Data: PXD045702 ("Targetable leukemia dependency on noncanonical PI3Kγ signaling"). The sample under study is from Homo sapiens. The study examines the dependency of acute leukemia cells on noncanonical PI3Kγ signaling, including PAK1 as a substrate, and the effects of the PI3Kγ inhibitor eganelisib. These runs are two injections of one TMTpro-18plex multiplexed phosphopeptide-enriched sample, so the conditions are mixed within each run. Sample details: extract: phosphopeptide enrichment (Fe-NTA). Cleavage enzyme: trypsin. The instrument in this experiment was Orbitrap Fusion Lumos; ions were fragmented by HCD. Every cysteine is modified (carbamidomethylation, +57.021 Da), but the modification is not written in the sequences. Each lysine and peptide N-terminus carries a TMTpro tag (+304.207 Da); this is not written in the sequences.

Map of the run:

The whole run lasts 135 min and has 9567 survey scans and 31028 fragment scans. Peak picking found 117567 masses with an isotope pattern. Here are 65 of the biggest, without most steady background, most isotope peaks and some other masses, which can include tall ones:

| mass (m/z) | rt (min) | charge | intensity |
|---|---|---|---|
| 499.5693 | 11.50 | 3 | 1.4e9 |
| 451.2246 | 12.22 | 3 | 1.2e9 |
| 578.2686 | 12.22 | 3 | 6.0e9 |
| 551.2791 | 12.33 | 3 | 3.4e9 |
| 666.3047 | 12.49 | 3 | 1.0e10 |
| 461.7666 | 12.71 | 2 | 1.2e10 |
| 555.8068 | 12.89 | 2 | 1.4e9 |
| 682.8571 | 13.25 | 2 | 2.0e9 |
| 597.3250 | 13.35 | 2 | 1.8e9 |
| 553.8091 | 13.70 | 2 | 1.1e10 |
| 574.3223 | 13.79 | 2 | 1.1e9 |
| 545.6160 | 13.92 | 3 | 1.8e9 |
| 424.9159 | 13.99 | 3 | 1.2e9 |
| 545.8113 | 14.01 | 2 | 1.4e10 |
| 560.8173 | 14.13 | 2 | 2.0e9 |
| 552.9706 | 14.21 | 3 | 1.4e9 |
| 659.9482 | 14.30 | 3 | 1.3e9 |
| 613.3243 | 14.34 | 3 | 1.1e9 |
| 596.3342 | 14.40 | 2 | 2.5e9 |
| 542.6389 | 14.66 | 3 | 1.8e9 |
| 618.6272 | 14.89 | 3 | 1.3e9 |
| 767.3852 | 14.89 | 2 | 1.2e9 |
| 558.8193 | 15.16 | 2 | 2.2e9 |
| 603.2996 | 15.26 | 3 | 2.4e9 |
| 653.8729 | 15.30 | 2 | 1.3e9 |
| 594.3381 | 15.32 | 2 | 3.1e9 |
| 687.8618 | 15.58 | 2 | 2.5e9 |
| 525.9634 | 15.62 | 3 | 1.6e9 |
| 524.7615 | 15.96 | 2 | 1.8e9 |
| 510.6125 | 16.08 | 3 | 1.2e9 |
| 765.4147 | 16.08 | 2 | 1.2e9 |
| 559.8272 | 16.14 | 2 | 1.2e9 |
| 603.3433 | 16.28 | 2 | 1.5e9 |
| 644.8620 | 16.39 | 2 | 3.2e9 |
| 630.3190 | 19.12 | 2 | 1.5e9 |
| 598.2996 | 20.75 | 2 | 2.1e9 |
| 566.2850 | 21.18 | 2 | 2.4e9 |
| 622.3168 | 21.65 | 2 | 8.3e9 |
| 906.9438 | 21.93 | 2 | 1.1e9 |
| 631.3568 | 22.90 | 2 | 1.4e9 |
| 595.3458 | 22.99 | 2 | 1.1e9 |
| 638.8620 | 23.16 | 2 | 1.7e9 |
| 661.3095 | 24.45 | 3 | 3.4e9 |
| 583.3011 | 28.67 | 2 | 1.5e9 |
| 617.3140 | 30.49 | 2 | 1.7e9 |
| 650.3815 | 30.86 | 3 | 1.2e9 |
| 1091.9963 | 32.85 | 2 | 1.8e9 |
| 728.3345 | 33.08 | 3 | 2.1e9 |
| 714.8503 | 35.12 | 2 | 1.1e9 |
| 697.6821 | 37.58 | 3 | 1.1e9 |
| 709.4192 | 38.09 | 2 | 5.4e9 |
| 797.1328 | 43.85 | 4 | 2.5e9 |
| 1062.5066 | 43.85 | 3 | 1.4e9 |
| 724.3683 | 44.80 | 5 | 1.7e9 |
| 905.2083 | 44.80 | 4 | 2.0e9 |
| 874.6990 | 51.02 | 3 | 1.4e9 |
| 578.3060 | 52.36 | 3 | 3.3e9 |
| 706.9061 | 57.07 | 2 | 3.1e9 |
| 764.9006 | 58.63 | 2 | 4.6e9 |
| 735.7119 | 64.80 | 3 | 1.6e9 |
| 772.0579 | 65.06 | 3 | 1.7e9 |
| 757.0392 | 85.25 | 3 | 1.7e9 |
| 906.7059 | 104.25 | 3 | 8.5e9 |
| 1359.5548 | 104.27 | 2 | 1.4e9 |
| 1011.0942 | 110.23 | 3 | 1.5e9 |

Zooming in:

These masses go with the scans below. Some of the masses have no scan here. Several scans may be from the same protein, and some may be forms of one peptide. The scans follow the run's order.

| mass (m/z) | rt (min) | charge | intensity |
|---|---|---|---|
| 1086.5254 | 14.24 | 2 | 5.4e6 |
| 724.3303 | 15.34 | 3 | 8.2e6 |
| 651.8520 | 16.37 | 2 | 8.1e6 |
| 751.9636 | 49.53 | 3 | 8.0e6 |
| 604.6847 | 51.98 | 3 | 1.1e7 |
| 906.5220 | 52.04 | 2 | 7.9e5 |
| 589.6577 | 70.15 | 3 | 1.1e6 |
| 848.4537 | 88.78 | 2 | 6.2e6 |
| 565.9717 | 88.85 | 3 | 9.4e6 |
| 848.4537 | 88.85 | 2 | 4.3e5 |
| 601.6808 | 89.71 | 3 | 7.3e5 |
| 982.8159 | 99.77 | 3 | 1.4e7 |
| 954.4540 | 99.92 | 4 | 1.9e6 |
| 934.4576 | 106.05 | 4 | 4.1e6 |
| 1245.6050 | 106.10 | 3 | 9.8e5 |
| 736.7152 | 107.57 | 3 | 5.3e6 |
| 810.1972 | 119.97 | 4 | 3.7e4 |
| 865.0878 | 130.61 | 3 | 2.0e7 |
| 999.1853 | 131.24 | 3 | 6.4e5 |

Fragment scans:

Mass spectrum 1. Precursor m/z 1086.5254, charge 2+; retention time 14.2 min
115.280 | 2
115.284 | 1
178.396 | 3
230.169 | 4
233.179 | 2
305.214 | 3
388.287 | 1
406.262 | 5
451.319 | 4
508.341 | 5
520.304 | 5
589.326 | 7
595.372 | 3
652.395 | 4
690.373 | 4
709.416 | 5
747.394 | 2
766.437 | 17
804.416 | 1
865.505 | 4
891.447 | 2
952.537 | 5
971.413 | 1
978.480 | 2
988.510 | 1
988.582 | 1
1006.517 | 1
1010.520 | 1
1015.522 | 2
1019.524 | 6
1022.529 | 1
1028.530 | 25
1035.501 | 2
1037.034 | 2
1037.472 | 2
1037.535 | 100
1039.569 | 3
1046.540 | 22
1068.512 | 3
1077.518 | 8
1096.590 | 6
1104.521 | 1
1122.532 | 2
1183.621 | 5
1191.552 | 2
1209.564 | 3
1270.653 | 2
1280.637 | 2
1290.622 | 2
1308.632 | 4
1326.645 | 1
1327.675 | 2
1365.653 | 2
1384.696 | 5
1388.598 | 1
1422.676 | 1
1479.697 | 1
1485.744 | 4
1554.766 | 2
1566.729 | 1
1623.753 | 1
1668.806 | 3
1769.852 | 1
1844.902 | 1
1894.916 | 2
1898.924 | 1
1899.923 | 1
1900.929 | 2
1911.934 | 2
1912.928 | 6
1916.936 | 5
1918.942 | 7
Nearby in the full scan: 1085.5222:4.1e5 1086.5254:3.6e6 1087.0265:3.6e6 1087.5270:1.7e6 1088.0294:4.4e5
Proposed sequence: TNS(ph)TGGSSGSSVGGGSGK 0.98
Assigned peaks:
  451.319 y1
  508.341 y2
  595.372 y3
  652.395 y4
  709.416 y5
  766.437 y6
  865.505 y7
  952.537 y8
  1039.569 y9
  1096.590 y10
  1183.621 y11
  1270.653 y12
  1327.675 y13
  1384.696 y14
  1485.744 y15
  406.262 b1
  520.304 b2
  1554.766 y16-H3PO4
  1668.806 y17-H3PO4
  589.326 b3-H3PO4
  690.373 b4-H3PO4
  747.394 b5-H3PO4
  804.416 b6-H3PO4
  891.447 b7-H3PO4
  971.413 b7-H2O
  978.480 b8-H3PO4
  1035.501 b9-H3PO4
  1122.532 b10-H3PO4
  1209.564 b11-H3PO4
  1308.632 b12-H3PO4
  1388.598 b12-H2O
  1365.653 b13-H3PO4
  1422.676 b14-H3PO4
  1479.697 b15-H3PO4
  1566.729 b16-H3PO4
  1623.753 b17-H3PO4
  1037.535 prec-H3PO4++
  1077.518 prec-H2O++
  305.214 whole tag

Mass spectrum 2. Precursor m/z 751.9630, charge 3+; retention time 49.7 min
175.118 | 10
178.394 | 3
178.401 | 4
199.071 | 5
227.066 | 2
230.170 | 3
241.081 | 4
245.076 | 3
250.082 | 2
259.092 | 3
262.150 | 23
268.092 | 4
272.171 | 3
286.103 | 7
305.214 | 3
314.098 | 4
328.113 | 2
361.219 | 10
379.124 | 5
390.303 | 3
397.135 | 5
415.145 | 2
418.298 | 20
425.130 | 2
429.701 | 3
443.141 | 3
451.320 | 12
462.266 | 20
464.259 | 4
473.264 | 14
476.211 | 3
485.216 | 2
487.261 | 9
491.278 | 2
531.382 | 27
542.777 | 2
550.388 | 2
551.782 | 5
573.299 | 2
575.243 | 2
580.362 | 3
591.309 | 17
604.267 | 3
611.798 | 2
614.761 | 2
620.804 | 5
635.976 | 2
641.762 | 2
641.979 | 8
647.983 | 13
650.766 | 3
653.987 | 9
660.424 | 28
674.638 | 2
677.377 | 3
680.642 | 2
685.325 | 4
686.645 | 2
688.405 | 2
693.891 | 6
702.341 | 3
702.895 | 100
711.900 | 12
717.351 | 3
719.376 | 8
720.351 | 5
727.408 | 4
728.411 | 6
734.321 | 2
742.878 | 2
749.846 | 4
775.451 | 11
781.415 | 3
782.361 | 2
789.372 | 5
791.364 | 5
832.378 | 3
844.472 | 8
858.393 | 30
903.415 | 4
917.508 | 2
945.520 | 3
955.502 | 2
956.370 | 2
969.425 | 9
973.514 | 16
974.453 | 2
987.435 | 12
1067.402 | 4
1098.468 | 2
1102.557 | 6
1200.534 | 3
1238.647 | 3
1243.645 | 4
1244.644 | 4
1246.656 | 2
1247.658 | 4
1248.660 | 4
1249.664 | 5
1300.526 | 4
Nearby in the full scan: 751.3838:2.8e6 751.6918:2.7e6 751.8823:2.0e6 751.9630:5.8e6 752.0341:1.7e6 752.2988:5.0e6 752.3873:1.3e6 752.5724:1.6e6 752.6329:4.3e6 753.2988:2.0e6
Proposed sequence: LLEDS(ph)EES(ph)S(ph)EETVSR 0.99
Assigned peaks:
  175.118 y1
  262.150 y2
  361.219 y3
  462.266 y4
  591.309 y5
  720.351 y6
  418.298 b1
  531.382 b2
  660.424 b3
  775.451 b4
  1200.534 b7
  573.299 y5-H2O
  702.341 y6-H2O
  789.372 y7-H3PO4
  956.370 y8-H3PO4
  844.472 b5-H3PO4
  973.514 b6-H3PO4
  1102.557 b7-H3PO4
  390.303 a1
  305.214 whole tag

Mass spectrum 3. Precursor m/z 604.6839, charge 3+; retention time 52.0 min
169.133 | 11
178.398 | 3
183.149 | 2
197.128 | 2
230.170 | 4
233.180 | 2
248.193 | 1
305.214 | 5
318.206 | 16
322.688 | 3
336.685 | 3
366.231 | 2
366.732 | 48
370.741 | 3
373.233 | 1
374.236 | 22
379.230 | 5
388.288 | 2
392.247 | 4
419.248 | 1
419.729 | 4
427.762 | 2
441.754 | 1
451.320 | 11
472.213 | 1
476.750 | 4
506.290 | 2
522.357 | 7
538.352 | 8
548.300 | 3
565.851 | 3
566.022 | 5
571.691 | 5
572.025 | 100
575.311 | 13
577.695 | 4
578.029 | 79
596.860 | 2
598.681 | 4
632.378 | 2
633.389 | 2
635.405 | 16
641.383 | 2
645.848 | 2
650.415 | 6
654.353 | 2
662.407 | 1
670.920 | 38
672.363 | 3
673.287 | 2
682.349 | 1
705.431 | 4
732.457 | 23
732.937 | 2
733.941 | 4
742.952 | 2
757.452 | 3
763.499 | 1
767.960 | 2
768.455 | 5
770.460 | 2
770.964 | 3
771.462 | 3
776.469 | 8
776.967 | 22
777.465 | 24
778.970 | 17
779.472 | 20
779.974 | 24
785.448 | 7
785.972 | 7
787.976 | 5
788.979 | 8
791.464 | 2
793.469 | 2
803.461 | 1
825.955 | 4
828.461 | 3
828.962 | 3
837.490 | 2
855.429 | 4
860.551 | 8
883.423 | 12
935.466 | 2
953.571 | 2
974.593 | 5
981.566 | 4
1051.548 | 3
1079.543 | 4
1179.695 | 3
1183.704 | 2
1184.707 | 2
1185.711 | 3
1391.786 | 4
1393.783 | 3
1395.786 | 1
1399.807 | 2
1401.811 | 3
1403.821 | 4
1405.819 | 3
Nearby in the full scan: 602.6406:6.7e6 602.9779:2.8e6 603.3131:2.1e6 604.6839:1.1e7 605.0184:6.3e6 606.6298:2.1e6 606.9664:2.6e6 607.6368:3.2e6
Proposed sequence: S(ph)PLRNPLQAK 0.99
Assigned peaks:
  451.320 y1
  522.357 y2
  650.415 y3
  763.499 y4
  860.551 y5
  974.593 y6
  565.851 y7++
  670.920 y9++
  472.213 b1
  682.349 b3
  419.729 b4++
  476.750 b5++
  645.848 b8++
  633.389 y3-NH3
  662.407 y9-NH3++
  370.741 b4-H3PO4++
  935.466 b5-NH3
  427.762 b5-H3PO4++
  596.860 b8-H3PO4++
  632.378 b9-H3PO4++
  672.363 b9-H2O++
  654.353 a3
  572.025 prec-H3PO4+++
  598.681 prec-H2O+++
  305.214 whole tag

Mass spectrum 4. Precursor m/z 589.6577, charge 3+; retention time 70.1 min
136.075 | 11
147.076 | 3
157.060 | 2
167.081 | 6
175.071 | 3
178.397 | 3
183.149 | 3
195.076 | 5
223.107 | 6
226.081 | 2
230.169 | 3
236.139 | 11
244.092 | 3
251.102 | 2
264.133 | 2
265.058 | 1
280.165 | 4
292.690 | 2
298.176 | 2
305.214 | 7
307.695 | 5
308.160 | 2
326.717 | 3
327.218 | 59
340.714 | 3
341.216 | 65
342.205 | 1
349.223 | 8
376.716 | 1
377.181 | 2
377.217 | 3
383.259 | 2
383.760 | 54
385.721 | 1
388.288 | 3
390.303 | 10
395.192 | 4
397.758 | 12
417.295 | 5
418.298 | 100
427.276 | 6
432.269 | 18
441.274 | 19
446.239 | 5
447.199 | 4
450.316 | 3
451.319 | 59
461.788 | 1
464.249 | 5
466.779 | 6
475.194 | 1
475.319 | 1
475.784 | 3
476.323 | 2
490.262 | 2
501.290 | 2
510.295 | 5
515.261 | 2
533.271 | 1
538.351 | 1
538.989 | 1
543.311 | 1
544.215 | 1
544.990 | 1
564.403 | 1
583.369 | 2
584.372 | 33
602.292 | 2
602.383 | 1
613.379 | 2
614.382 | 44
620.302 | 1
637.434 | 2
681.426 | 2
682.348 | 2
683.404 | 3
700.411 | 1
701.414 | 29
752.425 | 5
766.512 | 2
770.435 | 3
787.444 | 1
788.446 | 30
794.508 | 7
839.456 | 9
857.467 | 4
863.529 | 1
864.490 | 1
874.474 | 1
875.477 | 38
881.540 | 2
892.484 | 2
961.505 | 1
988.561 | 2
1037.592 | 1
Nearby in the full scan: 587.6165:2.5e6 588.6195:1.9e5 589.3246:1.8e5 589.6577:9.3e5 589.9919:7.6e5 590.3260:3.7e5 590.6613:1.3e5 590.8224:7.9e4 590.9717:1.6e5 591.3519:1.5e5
Proposed sequence: IPS(ph)PLSSSYK 0.90
Assigned peaks:
  451.319 y1
  614.382 y2
  307.695 y2++
  701.414 y3
  788.446 y4
  875.477 y5
  988.561 y6
  543.311 y7++
  418.298 b1
  682.348 b3
  892.484 b5
  683.404 y3-H2O
  342.205 y3-H2O++
  770.435 y4-H2O
  385.721 y4-H2O++
  857.467 y5-H2O
  584.372 b3-H3PO4
  681.426 b4-H3PO4
  794.508 b5-H3PO4
  874.474 b5-H2O
  881.540 b6-H3PO4
  961.505 b6-H2O
  390.303 a1
  864.490 a5
  147.076 int(SS-CO)
  157.060 int(SS-H2O)
  175.071 int(SS)
  223.107 int(SY-CO)
  251.102 int(SY)
  265.058 int(PS(ph))
  280.165 int(PLS-H2O)
  298.176 int(PLS)
  475.194 int(PS(ph)PL)
  136.075 imm. Y
  305.214 whole tag

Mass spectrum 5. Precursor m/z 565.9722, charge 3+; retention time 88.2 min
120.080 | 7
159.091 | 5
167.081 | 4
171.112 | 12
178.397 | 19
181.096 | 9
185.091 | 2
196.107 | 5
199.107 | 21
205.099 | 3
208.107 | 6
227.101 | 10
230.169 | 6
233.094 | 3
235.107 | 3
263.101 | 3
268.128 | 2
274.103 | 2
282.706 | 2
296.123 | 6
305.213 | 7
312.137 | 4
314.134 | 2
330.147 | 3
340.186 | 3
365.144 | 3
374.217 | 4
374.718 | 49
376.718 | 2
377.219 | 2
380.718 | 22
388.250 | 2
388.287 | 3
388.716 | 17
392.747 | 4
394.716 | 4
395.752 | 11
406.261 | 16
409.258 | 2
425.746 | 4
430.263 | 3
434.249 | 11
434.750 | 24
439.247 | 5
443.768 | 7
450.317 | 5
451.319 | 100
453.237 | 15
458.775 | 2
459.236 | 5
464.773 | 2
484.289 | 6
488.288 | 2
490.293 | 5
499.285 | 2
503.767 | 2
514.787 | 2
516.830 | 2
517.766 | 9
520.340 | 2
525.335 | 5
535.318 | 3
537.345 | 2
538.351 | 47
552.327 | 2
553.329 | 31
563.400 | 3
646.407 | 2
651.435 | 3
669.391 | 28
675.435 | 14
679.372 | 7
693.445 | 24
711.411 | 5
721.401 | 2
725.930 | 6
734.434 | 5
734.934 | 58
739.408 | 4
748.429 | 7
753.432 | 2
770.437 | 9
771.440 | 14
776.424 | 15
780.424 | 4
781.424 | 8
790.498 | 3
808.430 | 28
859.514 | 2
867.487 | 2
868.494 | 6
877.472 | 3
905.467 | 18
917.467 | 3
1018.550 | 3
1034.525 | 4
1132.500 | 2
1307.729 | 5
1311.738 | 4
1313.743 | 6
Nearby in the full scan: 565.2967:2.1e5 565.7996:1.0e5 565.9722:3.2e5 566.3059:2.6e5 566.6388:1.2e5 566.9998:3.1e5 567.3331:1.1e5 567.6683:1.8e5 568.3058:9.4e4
Proposed sequence: TFWS(ph)PELK 0.99
Assigned peaks:
  451.319 y1
  282.706 y2++
  693.445 y3
  790.498 y4
  395.752 y4++
  406.261 b1
  553.329 b2
  739.408 b3
  1132.500 b6
  675.435 y3-H2O
  859.514 y5-H3PO4
  430.263 y5-H3PO4++
  535.318 b2-H2O
  721.401 b3-H2O
  808.430 b4-H3PO4
  1034.525 b6-H3PO4
  525.335 a2
  711.411 a3
  340.186 int(PEL)
  120.080 imm. F
  159.091 imm. W
  305.213 whole tag

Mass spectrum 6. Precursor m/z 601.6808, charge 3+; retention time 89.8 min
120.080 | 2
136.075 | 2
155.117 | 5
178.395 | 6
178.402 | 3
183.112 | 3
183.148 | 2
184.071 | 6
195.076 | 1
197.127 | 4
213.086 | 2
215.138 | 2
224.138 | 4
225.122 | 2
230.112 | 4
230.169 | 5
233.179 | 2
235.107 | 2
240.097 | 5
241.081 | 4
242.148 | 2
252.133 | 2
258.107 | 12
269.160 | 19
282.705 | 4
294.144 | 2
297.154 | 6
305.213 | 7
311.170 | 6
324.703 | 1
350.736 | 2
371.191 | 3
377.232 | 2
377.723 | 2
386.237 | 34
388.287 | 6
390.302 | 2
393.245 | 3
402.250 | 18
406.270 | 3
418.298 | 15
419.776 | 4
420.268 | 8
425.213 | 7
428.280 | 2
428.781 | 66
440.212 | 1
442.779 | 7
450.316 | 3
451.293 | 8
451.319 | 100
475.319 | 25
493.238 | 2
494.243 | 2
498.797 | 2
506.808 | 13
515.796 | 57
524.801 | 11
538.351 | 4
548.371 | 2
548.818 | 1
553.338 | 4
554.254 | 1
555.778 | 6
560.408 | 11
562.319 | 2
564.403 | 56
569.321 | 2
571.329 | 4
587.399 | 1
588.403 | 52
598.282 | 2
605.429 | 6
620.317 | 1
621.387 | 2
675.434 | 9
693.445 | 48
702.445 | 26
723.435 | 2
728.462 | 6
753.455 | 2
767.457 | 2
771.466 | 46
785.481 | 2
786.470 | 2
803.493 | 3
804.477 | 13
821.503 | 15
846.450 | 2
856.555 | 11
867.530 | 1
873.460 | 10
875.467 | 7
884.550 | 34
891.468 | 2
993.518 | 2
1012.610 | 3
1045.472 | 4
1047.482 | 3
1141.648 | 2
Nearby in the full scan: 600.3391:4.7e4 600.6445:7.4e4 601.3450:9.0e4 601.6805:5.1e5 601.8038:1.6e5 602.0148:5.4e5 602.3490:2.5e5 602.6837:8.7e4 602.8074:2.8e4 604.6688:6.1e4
Proposed sequence: LGINS(ph)LQELK 0.99
Assigned peaks:
  451.319 y1
  564.403 y2
  282.705 y2++
  693.445 y3
  821.503 y4
  418.298 b1
  475.319 b2
  588.403 b3
  702.445 b4
  675.434 y3-H2O
  803.493 y4-H2O
  804.477 y4-NH3
  402.250 y4-H2O++
  771.466 b5-H3PO4
  884.550 b6-H3PO4
  1012.610 b7-H3PO4
  1141.648 b8-H3PO4
  390.302 a1
  560.408 a3
  230.112 int(QE-CO)
  240.097 int(QE-H2O)
  242.148 int(LQ)
  258.107 int(QE)
  371.191 int(LQE)
  305.213 whole tag

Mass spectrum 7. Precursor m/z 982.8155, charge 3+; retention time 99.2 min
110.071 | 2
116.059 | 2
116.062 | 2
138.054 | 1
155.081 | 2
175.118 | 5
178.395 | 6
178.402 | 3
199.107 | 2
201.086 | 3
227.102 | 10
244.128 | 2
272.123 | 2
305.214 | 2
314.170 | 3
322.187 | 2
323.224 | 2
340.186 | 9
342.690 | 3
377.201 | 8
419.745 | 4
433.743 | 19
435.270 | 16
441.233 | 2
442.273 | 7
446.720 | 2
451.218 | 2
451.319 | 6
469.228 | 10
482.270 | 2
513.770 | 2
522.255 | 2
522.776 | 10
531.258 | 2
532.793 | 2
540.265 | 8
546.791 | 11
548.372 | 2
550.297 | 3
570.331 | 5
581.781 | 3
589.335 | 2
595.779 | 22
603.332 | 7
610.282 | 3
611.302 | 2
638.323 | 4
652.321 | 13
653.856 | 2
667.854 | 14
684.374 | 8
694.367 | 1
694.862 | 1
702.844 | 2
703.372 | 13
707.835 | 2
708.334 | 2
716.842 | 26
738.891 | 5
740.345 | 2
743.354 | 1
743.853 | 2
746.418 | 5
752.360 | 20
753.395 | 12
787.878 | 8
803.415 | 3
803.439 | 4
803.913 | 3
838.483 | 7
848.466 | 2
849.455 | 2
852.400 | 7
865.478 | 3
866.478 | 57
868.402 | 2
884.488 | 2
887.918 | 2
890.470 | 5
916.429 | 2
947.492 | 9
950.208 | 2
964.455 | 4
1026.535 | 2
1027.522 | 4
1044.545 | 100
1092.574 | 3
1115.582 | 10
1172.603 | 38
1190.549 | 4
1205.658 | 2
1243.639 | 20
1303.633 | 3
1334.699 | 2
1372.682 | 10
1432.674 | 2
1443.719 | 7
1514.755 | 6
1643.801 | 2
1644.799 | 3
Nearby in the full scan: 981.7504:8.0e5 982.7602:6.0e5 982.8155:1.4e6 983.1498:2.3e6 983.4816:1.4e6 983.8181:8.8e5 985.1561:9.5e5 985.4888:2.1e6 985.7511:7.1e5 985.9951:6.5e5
Proposed sequence: HQNS(ph)LPELEAAEAGAPGSGPVDLFR 0.99
Assigned peaks:
  175.118 y1
  322.187 y2
  435.270 y3
  550.297 y4
  746.418 y6
  803.439 y7
  890.470 y8
  947.492 y9
  1044.545 y10
  522.776 y10++
  1115.582 y11
  1172.603 y12
  1243.639 y13
  1372.682 y14
  1443.719 y15
  1514.755 y16
  1643.801 y17
  442.273 b1
  570.331 b2
  684.374 b3
  342.690 b3++
  964.455 b5
  531.258 b6++
  1190.549 b7
  595.779 b7++
  1303.633 b8
  652.321 b8++
  1432.674 b9
  716.842 b9++
  752.360 b10++
  787.878 b11++
  852.400 b12++
  887.918 b13++
  916.429 b14++
  1026.535 y10-H2O
  1027.522 y10-NH3
  513.770 y10-H2O++
  753.395 b4-H3PO4
  377.201 b4-H3PO4++
  866.478 b5-H3PO4
  433.743 b5-H3PO4++
  482.270 b6-H3PO4++
  522.255 b6-H2O++
  1092.574 b7-H3PO4
  546.791 b7-H3PO4++
  1205.658 b8-H3PO4
  603.332 b8-H3PO4++
  1334.699 b9-H3PO4
  667.854 b9-H3PO4++
  707.835 b9-H2O++
  708.334 b9-NH3++
  703.372 b10-H3PO4++
  743.354 b10-H2O++
  743.853 b10-NH3++
  738.891 b11-H3PO4++
  803.415 b12-H3PO4++
  155.081 int(PG)
  199.107 int(PE-CO)
  201.086 int(EA)
  227.102 int(PE)
  272.123 int(EAA)
  314.170 int(LEA)
  340.186 int(LPE)
  469.228 int(PELE)
  540.265 int(PELEA)
  611.302 int(PELEAA)
  110.071 imm. H
  305.214 whole tag
  803.913 b12-H3PO4++ 13C
  1644.799 y17 13C

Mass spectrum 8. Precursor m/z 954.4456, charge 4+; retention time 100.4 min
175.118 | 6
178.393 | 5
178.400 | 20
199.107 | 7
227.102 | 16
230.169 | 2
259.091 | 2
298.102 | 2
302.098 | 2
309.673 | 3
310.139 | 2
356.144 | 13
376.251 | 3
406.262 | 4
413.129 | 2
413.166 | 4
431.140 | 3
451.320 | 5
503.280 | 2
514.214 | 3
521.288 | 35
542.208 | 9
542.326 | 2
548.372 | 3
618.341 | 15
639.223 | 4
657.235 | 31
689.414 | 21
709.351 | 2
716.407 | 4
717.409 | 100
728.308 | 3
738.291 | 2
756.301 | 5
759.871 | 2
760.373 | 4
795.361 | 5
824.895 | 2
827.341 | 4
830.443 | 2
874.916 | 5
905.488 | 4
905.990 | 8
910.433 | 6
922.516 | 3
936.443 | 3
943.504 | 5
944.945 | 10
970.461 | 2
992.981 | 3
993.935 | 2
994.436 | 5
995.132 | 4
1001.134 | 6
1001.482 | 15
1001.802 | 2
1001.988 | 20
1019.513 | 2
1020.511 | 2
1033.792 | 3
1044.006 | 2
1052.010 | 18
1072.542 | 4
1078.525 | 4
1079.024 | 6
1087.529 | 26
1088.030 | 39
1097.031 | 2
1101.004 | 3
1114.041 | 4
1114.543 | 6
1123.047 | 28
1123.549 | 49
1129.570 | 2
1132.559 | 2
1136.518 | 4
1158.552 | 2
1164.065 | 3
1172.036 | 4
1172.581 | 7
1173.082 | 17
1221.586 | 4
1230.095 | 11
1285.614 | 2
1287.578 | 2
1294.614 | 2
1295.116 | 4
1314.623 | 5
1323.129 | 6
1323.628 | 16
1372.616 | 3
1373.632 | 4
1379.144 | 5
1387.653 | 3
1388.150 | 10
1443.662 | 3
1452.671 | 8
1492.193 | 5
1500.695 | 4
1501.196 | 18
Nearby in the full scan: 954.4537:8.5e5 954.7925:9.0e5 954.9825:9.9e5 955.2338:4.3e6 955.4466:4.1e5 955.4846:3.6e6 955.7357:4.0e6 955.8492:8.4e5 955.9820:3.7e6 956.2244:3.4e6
Proposed sequence: TDPVPEEGEDVAATIS(ph)ATETLSEEEQEELRR 0.99
Assigned peaks:
  175.118 y1
  830.443 y6
  709.351 y11++
  759.871 y12++
  874.916 y14++
  910.433 y15++
  993.935 y16++
  1101.004 y18++
  1136.518 y19++
  1172.036 y20++
  406.262 b1
  521.288 b2
  618.341 b3
  717.409 b4
  943.504 b6
  1072.542 b7
  1129.570 b8
  1373.632 b10
  1287.578 y10-NH3
  944.945 y16-H3PO4++
  1001.482 y17-H3PO4++
  1052.010 y18-H3PO4++
  1087.529 y19-H3PO4++
  1123.047 y20-H3PO4++
  1172.581 y21-H3PO4++
  1230.095 y22-H3PO4++
  1294.614 y23-H3PO4++
  1323.129 y24-H3PO4++
  1387.653 y25-H3PO4++
  1500.695 y27-H3PO4++
  503.280 b2-H2O
  689.414 a4
  199.107 int(PE-CO)
  227.102 int(PE)
  259.091 int(EE)
  302.098 int(GED)
  356.144 int(PEE)
  413.166 int(PEEG)
  431.140 int(EGED)
  542.208 int(PEEGE)
  657.235 int(PEEGED)
  760.373 y12++ 13C
  994.436 y16++ 13C
  1001.988 y17-H3PO4++ 13C
  1088.030 y19-H3PO4++ 13C
  1123.549 y20-H3PO4++ 13C
  1173.082 y21-H3PO4++ 13C
  1295.116 y23-H3PO4++ 13C
  1323.628 y24-H3PO4++ 13C
  1388.150 y25-H3PO4++ 13C

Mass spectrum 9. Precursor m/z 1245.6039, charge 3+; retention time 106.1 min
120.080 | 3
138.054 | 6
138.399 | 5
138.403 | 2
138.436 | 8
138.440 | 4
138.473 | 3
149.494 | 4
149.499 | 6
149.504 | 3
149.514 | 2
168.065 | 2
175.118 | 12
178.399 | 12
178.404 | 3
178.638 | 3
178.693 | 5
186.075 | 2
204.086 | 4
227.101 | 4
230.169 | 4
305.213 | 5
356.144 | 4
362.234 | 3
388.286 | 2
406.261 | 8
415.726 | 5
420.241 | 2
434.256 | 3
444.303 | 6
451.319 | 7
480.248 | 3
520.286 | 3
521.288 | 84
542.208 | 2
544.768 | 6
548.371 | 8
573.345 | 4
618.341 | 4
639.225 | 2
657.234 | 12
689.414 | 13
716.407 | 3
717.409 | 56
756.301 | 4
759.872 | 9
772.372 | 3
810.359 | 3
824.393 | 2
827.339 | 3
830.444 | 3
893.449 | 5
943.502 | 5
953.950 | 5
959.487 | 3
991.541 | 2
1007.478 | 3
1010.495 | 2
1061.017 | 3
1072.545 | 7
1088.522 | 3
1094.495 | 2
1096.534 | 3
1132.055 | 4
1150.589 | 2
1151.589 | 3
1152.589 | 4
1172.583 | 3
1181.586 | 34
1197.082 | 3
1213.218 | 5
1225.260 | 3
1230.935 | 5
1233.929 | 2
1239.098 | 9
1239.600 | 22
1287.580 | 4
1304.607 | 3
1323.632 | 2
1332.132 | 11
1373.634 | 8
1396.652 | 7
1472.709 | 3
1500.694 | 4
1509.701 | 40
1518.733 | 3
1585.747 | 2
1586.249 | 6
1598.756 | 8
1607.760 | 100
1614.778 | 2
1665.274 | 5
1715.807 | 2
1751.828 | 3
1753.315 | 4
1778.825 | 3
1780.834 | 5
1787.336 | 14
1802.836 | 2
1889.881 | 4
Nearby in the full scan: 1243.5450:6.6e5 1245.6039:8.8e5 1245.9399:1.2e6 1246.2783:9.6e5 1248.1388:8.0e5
Relative to scan 8, the neutral mass is about 79.96 Da lighter. The peaks in common include scan 8's b3, b4, b6, b7, b10, y1, y6 and y12++. Moved by the same mass, divided by the ion's charge: that scan's y16++ to 953.950, y18++ to 1061.017, y19++ to 1096.534, y20++ to 1132.055.
Proposed sequence: TDPVPEEGEDVAATISATETLSEEEQEELRR 0.99
Assigned peaks:
  175.118 y1
  444.303 y3
  573.345 y4
  830.444 y6
  415.726 y6++
  959.487 y7
  480.248 y7++
  1088.522 y8
  544.768 y8++
  1304.607 y10
  1518.733 y12
  759.872 y12++
  824.393 y13++
  953.950 y16++
  1010.495 y17++
  1061.017 y18++
  1096.534 y19++
  1132.055 y20++
  1181.586 y21++
  1239.098 y22++
  1332.132 y24++
  1396.652 y25++
  1509.701 y27++
  1607.760 y29++
  1665.274 y30++
  406.261 b1
  521.288 b2
  618.341 b3
  717.409 b4
  943.502 b6
  1072.545 b7
  1373.634 b10
  1472.709 b11
  1614.778 b13
  1780.834 b30++
  1287.580 y10-NH3
  1802.836 y15-NH3
  1889.881 y16-NH3
  1172.583 y21-H2O++
  1500.694 y27-H2O++
  1598.756 y29-H2O++
  689.414 a4
  1239.600 prec-H2O+++
  227.101 int(PE)
  356.144 int(PEE)
  542.208 int(PEEGE)
  657.234 int(PEEGED)
  305.213 whole tag

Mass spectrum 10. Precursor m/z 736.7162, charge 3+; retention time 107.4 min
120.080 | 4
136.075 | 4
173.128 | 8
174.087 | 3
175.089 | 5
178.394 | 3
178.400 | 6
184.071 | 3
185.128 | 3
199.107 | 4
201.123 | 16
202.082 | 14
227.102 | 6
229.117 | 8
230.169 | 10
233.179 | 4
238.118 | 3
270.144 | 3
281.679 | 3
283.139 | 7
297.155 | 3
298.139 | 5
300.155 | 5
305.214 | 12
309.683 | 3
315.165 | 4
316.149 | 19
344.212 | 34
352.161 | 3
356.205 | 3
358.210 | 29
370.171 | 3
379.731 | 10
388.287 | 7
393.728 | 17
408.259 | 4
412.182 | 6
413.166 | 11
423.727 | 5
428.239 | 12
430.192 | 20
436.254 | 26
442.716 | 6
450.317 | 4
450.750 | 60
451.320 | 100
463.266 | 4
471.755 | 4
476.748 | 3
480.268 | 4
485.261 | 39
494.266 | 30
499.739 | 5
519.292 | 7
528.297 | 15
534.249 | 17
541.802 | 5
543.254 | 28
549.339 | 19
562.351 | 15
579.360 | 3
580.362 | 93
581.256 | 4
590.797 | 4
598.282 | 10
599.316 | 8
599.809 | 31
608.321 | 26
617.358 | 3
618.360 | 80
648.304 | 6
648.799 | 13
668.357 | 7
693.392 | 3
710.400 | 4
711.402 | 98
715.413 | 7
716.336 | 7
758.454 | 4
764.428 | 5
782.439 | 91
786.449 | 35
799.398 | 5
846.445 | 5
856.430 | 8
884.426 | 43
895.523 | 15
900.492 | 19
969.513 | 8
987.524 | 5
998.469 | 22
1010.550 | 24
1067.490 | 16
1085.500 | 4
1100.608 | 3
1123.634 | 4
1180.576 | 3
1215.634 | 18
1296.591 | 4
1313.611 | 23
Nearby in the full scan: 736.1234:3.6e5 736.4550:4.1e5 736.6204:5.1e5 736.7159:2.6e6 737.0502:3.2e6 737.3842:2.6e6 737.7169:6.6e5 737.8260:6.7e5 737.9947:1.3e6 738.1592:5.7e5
Proposed sequence: MLS(ph)PANSLDIAMEK 0.99
Assigned peaks:
  451.320 y1
  580.362 y2
  711.402 y3
  356.205 y3++
  782.439 y4
  895.523 y5
  1010.550 y6
  1123.634 y7
  436.254 b1
  549.339 b2
  716.336 b3
  884.426 b5
  998.469 b6
  1085.500 b7
  1313.611 b9
  562.351 y2-H2O
  281.679 y2-H2O++
  693.392 y3-H2O
  764.428 y4-H2O
  618.360 b3-H3PO4
  715.413 b4-H3PO4
  786.449 b5-H3PO4
  900.492 b6-H3PO4
  987.524 b7-H3PO4
  1067.490 b7-H2O
  1100.608 b8-H3PO4
  1180.576 b8-H2O
  1215.634 b9-H3PO4
  1296.591 b9-NH3
  408.259 a1
  856.430 a5
  173.128 int(SL-CO)
  174.087 int(NS-CO)
  184.071 int(NS-H2O)
  185.128 int(IA)
  201.123 int(SL)
  202.082 int(NS)
  229.117 int(LD)
  283.139 int(PAN)
  297.155 int(NSL-H2O)
  298.139 int(SLD-H2O)
  300.155 int(DIA)
  315.165 int(NSL)
  316.149 int(SLD)
  370.171 int(PANS)
  430.192 int(NSLD)
  598.282 int(PANSLD)
  305.214 whole tag

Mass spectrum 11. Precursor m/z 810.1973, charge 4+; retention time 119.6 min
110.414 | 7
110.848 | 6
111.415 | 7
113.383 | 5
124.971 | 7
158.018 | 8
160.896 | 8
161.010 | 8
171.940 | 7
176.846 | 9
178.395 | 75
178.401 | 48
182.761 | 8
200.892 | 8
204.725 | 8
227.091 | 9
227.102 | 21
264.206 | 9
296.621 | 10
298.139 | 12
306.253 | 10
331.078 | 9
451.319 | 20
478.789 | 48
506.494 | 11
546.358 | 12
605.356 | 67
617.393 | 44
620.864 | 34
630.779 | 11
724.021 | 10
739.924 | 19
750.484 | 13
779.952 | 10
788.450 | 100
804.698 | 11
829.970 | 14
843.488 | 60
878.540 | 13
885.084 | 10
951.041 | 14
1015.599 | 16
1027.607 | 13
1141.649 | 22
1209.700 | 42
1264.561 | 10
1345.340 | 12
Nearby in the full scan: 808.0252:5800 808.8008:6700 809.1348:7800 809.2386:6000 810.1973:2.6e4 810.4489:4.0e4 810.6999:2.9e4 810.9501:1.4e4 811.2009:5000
Proposed sequence: LQAPELANVAGLT(ph)PPATPPHQLWK 0.99
Assigned peaks:
  451.319 y1
  750.484 y3
  878.540 y4
  1015.599 y5
  1209.700 y7
  605.356 y7++
  739.924 y10++
  788.450 y11++
  546.358 b2
  617.393 b3
  843.488 b5
  1027.607 b7
  1141.649 b8
  829.970 y12-H3PO4++
  227.102 int(PE)
  298.139 int(APE)

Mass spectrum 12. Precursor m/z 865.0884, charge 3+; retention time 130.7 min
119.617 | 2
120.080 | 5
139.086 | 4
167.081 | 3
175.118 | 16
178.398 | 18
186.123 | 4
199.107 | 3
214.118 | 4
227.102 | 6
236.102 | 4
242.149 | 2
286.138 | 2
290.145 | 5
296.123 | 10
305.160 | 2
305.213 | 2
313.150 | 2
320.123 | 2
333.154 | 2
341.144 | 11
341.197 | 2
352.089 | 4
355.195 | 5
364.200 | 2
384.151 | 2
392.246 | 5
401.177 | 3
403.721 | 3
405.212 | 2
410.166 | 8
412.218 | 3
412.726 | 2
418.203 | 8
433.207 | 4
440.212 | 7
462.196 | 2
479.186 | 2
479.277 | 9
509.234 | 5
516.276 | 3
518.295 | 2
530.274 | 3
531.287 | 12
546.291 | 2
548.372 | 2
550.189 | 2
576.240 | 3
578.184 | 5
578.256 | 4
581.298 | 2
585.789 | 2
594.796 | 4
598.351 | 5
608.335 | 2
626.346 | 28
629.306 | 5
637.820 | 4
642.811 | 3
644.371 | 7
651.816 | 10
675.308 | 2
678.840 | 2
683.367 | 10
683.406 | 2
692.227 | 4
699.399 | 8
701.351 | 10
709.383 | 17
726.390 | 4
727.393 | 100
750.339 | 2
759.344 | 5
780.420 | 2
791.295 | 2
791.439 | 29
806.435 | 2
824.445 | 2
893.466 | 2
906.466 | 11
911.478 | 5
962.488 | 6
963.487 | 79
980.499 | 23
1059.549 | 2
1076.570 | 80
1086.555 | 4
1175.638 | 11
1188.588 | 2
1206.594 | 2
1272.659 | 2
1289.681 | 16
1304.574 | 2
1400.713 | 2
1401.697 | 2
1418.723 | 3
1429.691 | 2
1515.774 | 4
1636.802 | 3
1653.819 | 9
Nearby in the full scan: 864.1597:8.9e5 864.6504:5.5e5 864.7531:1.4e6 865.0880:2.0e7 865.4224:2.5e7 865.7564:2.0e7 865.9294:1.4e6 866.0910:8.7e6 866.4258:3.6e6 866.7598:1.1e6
Proposed sequence: SSFTPSS(ph)PENVIGDFLLQDR 0.98
Assigned peaks:
  175.118 y1
  290.145 y2
  418.203 y3
  531.287 y4
  644.371 y5
  791.439 y6
  906.466 y7
  963.487 y8
  1076.570 y9
  1175.638 y10
  1289.681 y11
  1418.723 y12
  1515.774 y13
  392.246 b1
  479.277 b2
  626.346 b3
  727.393 b4
  824.445 b5
  911.478 b6
  1304.574 b9
  401.177 y3-NH3
  1059.549 y9-NH3
  530.274 y9-NH3++
  1272.659 y11-NH3
  1400.713 y12-H2O
  1401.697 y12-NH3
  701.351 y12-NH3++
  608.335 b3-H2O
  709.383 b4-H2O
  806.435 b5-H2O
  893.466 b6-H2O
  980.499 b7-H3PO4
  1206.594 b9-H3PO4
  598.351 a3
  699.399 a4
  186.123 int(NV-CO)
  199.107 int(TP)
  214.118 int(NV)
  227.102 int(PE)
  242.149 int(LQ)
  286.138 int(TPS)
  320.123 int(GDF)
  341.144 int(PEN)
  352.089 int(PSS(ph))
  433.207 int(SFTP)
  440.212 int(PENV)
  578.184 int(PSS(ph)PE)
  692.227 int(PSS(ph)PEN)
  120.080 imm. F
  305.213 whole tag

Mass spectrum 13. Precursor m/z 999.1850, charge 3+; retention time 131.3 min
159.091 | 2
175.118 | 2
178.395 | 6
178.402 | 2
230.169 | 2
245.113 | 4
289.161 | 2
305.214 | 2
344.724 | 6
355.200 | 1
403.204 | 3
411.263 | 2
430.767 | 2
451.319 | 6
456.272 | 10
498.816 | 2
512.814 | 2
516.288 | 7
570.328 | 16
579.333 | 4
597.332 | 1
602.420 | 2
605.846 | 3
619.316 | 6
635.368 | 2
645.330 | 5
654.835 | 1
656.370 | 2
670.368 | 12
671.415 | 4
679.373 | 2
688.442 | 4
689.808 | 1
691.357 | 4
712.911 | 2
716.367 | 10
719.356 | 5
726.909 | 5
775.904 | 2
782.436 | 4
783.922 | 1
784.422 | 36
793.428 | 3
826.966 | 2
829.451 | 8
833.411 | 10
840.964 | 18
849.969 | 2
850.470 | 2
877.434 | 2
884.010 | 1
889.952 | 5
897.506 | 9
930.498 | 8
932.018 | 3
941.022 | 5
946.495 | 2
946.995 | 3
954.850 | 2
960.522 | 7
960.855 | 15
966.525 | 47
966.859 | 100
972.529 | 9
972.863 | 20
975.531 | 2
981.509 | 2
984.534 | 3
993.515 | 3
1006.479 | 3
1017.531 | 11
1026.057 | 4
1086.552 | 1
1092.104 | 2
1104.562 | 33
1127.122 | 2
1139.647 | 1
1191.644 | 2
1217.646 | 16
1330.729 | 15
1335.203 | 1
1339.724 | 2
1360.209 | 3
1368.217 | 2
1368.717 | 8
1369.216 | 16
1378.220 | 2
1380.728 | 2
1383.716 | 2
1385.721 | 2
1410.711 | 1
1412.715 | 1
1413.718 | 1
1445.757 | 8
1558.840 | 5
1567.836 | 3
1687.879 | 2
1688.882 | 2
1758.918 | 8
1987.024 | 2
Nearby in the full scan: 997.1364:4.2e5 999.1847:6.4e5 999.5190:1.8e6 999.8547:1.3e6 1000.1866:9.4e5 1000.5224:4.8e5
Proposed sequence: GGLRPGS(ph)LDAEIDLLSSTLAELNGGR 0.99
Assigned peaks:
  175.118 y1
  289.161 y3
  403.204 y4
  516.288 y5
  645.330 y6
  716.367 y7
  829.451 y8
  930.498 y9
  1017.531 y10
  1104.562 y11
  1217.646 y12
  1330.729 y13
  1445.757 y14
  1558.840 y15
  1687.879 y16
  1758.918 y17
  1987.024 y19
  688.442 b4
  344.724 b4++
  619.316 b9++
  654.835 b10++
  719.356 b11++
  775.904 b12++
  833.411 b13++
  889.952 b14++
  946.495 b15++
  1086.552 y11-H2O
  671.415 b4-NH3
  456.272 b7-H3PO4++
  512.814 b8-H3PO4++
  1139.647 b9-H3PO4
  570.328 b9-H3PO4++
  605.846 b10-H3PO4++
  1339.724 b11-H3PO4
  670.368 b11-H3PO4++
  726.909 b12-H3PO4++
  1567.836 b13-H3PO4
  784.422 b13-H3PO4++
  840.964 b14-H3PO4++
  897.506 b15-H3PO4++
  941.022 b16-H3PO4++
  984.534 b17-H3PO4++
  1127.122 b20-H3PO4++
  1191.644 b21-H3PO4++
  966.525 prec-H3PO4+++
  993.515 prec-NH3+++
  305.214 whole tag
  946.995 b15++ 13C
  966.859 prec-H3PO4+++ 13C
  1688.882 y16 13C

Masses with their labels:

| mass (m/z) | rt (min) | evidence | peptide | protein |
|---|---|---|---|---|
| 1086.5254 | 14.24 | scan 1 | TNS(ph)TGGSSGSSVGGGSGK | ERC1 |
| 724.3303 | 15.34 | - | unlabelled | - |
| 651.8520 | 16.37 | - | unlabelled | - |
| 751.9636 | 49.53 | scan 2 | LLEDS(ph)EES(ph)S(ph)EETVSR | DHX16 |
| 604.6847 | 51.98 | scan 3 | S(ph)PLRNPLQAK | HIVEP1 |
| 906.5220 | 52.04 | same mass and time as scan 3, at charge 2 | S(ph)PLRNPLQAK | HIVEP1 |
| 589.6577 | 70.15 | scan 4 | IPS(ph)PLSSSYK | - |
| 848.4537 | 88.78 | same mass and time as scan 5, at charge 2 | TFWS(ph)PELK | ERC1 (or a close relative) |
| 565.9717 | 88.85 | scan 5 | TFWS(ph)PELK | ERC1 (or a close relative) |
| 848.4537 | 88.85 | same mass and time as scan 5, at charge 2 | TFWS(ph)PELK | ERC1 (or a close relative) |
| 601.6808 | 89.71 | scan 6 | LGINS(ph)LQELK | TPD52 |
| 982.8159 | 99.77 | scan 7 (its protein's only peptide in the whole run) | HQNS(ph)LPELEAAEAGAPGSGPVDLFR | LENG1 (rests on one peptide) |
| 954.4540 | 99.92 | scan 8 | TDPVPEEGEDVAATIS(ph)ATETLSEEEQEELRR | TPD52 |
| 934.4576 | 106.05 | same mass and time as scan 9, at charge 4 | TDPVPEEGEDVAATISATETLSEEEQEELRR | TPD52 |
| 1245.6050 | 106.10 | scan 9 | TDPVPEEGEDVAATISATETLSEEEQEELRR | TPD52 |
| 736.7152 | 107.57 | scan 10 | MLS(ph)PANSLDIAMEK | HIVEP1 |
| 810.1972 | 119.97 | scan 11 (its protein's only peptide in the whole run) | LQAPELANVAGLT(ph)PPATPPHQLWK | PPRC1 (rests on one peptide) |
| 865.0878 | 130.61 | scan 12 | SSFTPSS(ph)PENVIGDFLLQDR | HIVEP1 |
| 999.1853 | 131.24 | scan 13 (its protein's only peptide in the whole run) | GGLRPGS(ph)LDAEIDLLSSTLAELNGGR | TRIP6 (rests on one peptide) |

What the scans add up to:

- Scans 1 and 5: 2 peptides of ELKS/Rab6-interacting/CAST family member 1 (ERC1, Q8IUD2). These scans cover residues 35-52 and 188-195 of its 1116 residues. 1 of the peptides could also come from a close relative.
- Scans 3, 10 and 12: 3 peptides of Zinc finger protein 40 (HIVEP1, P15822). These scans cover residues 65-74, 531-550 and 1747-1760 of its 2718 residues.
- Scans 6, 8 and 9: 2 peptides of Tumor protein D52 (TPD52, P55327). These scans cover residues 51-81 and 111-120 of its 224 residues.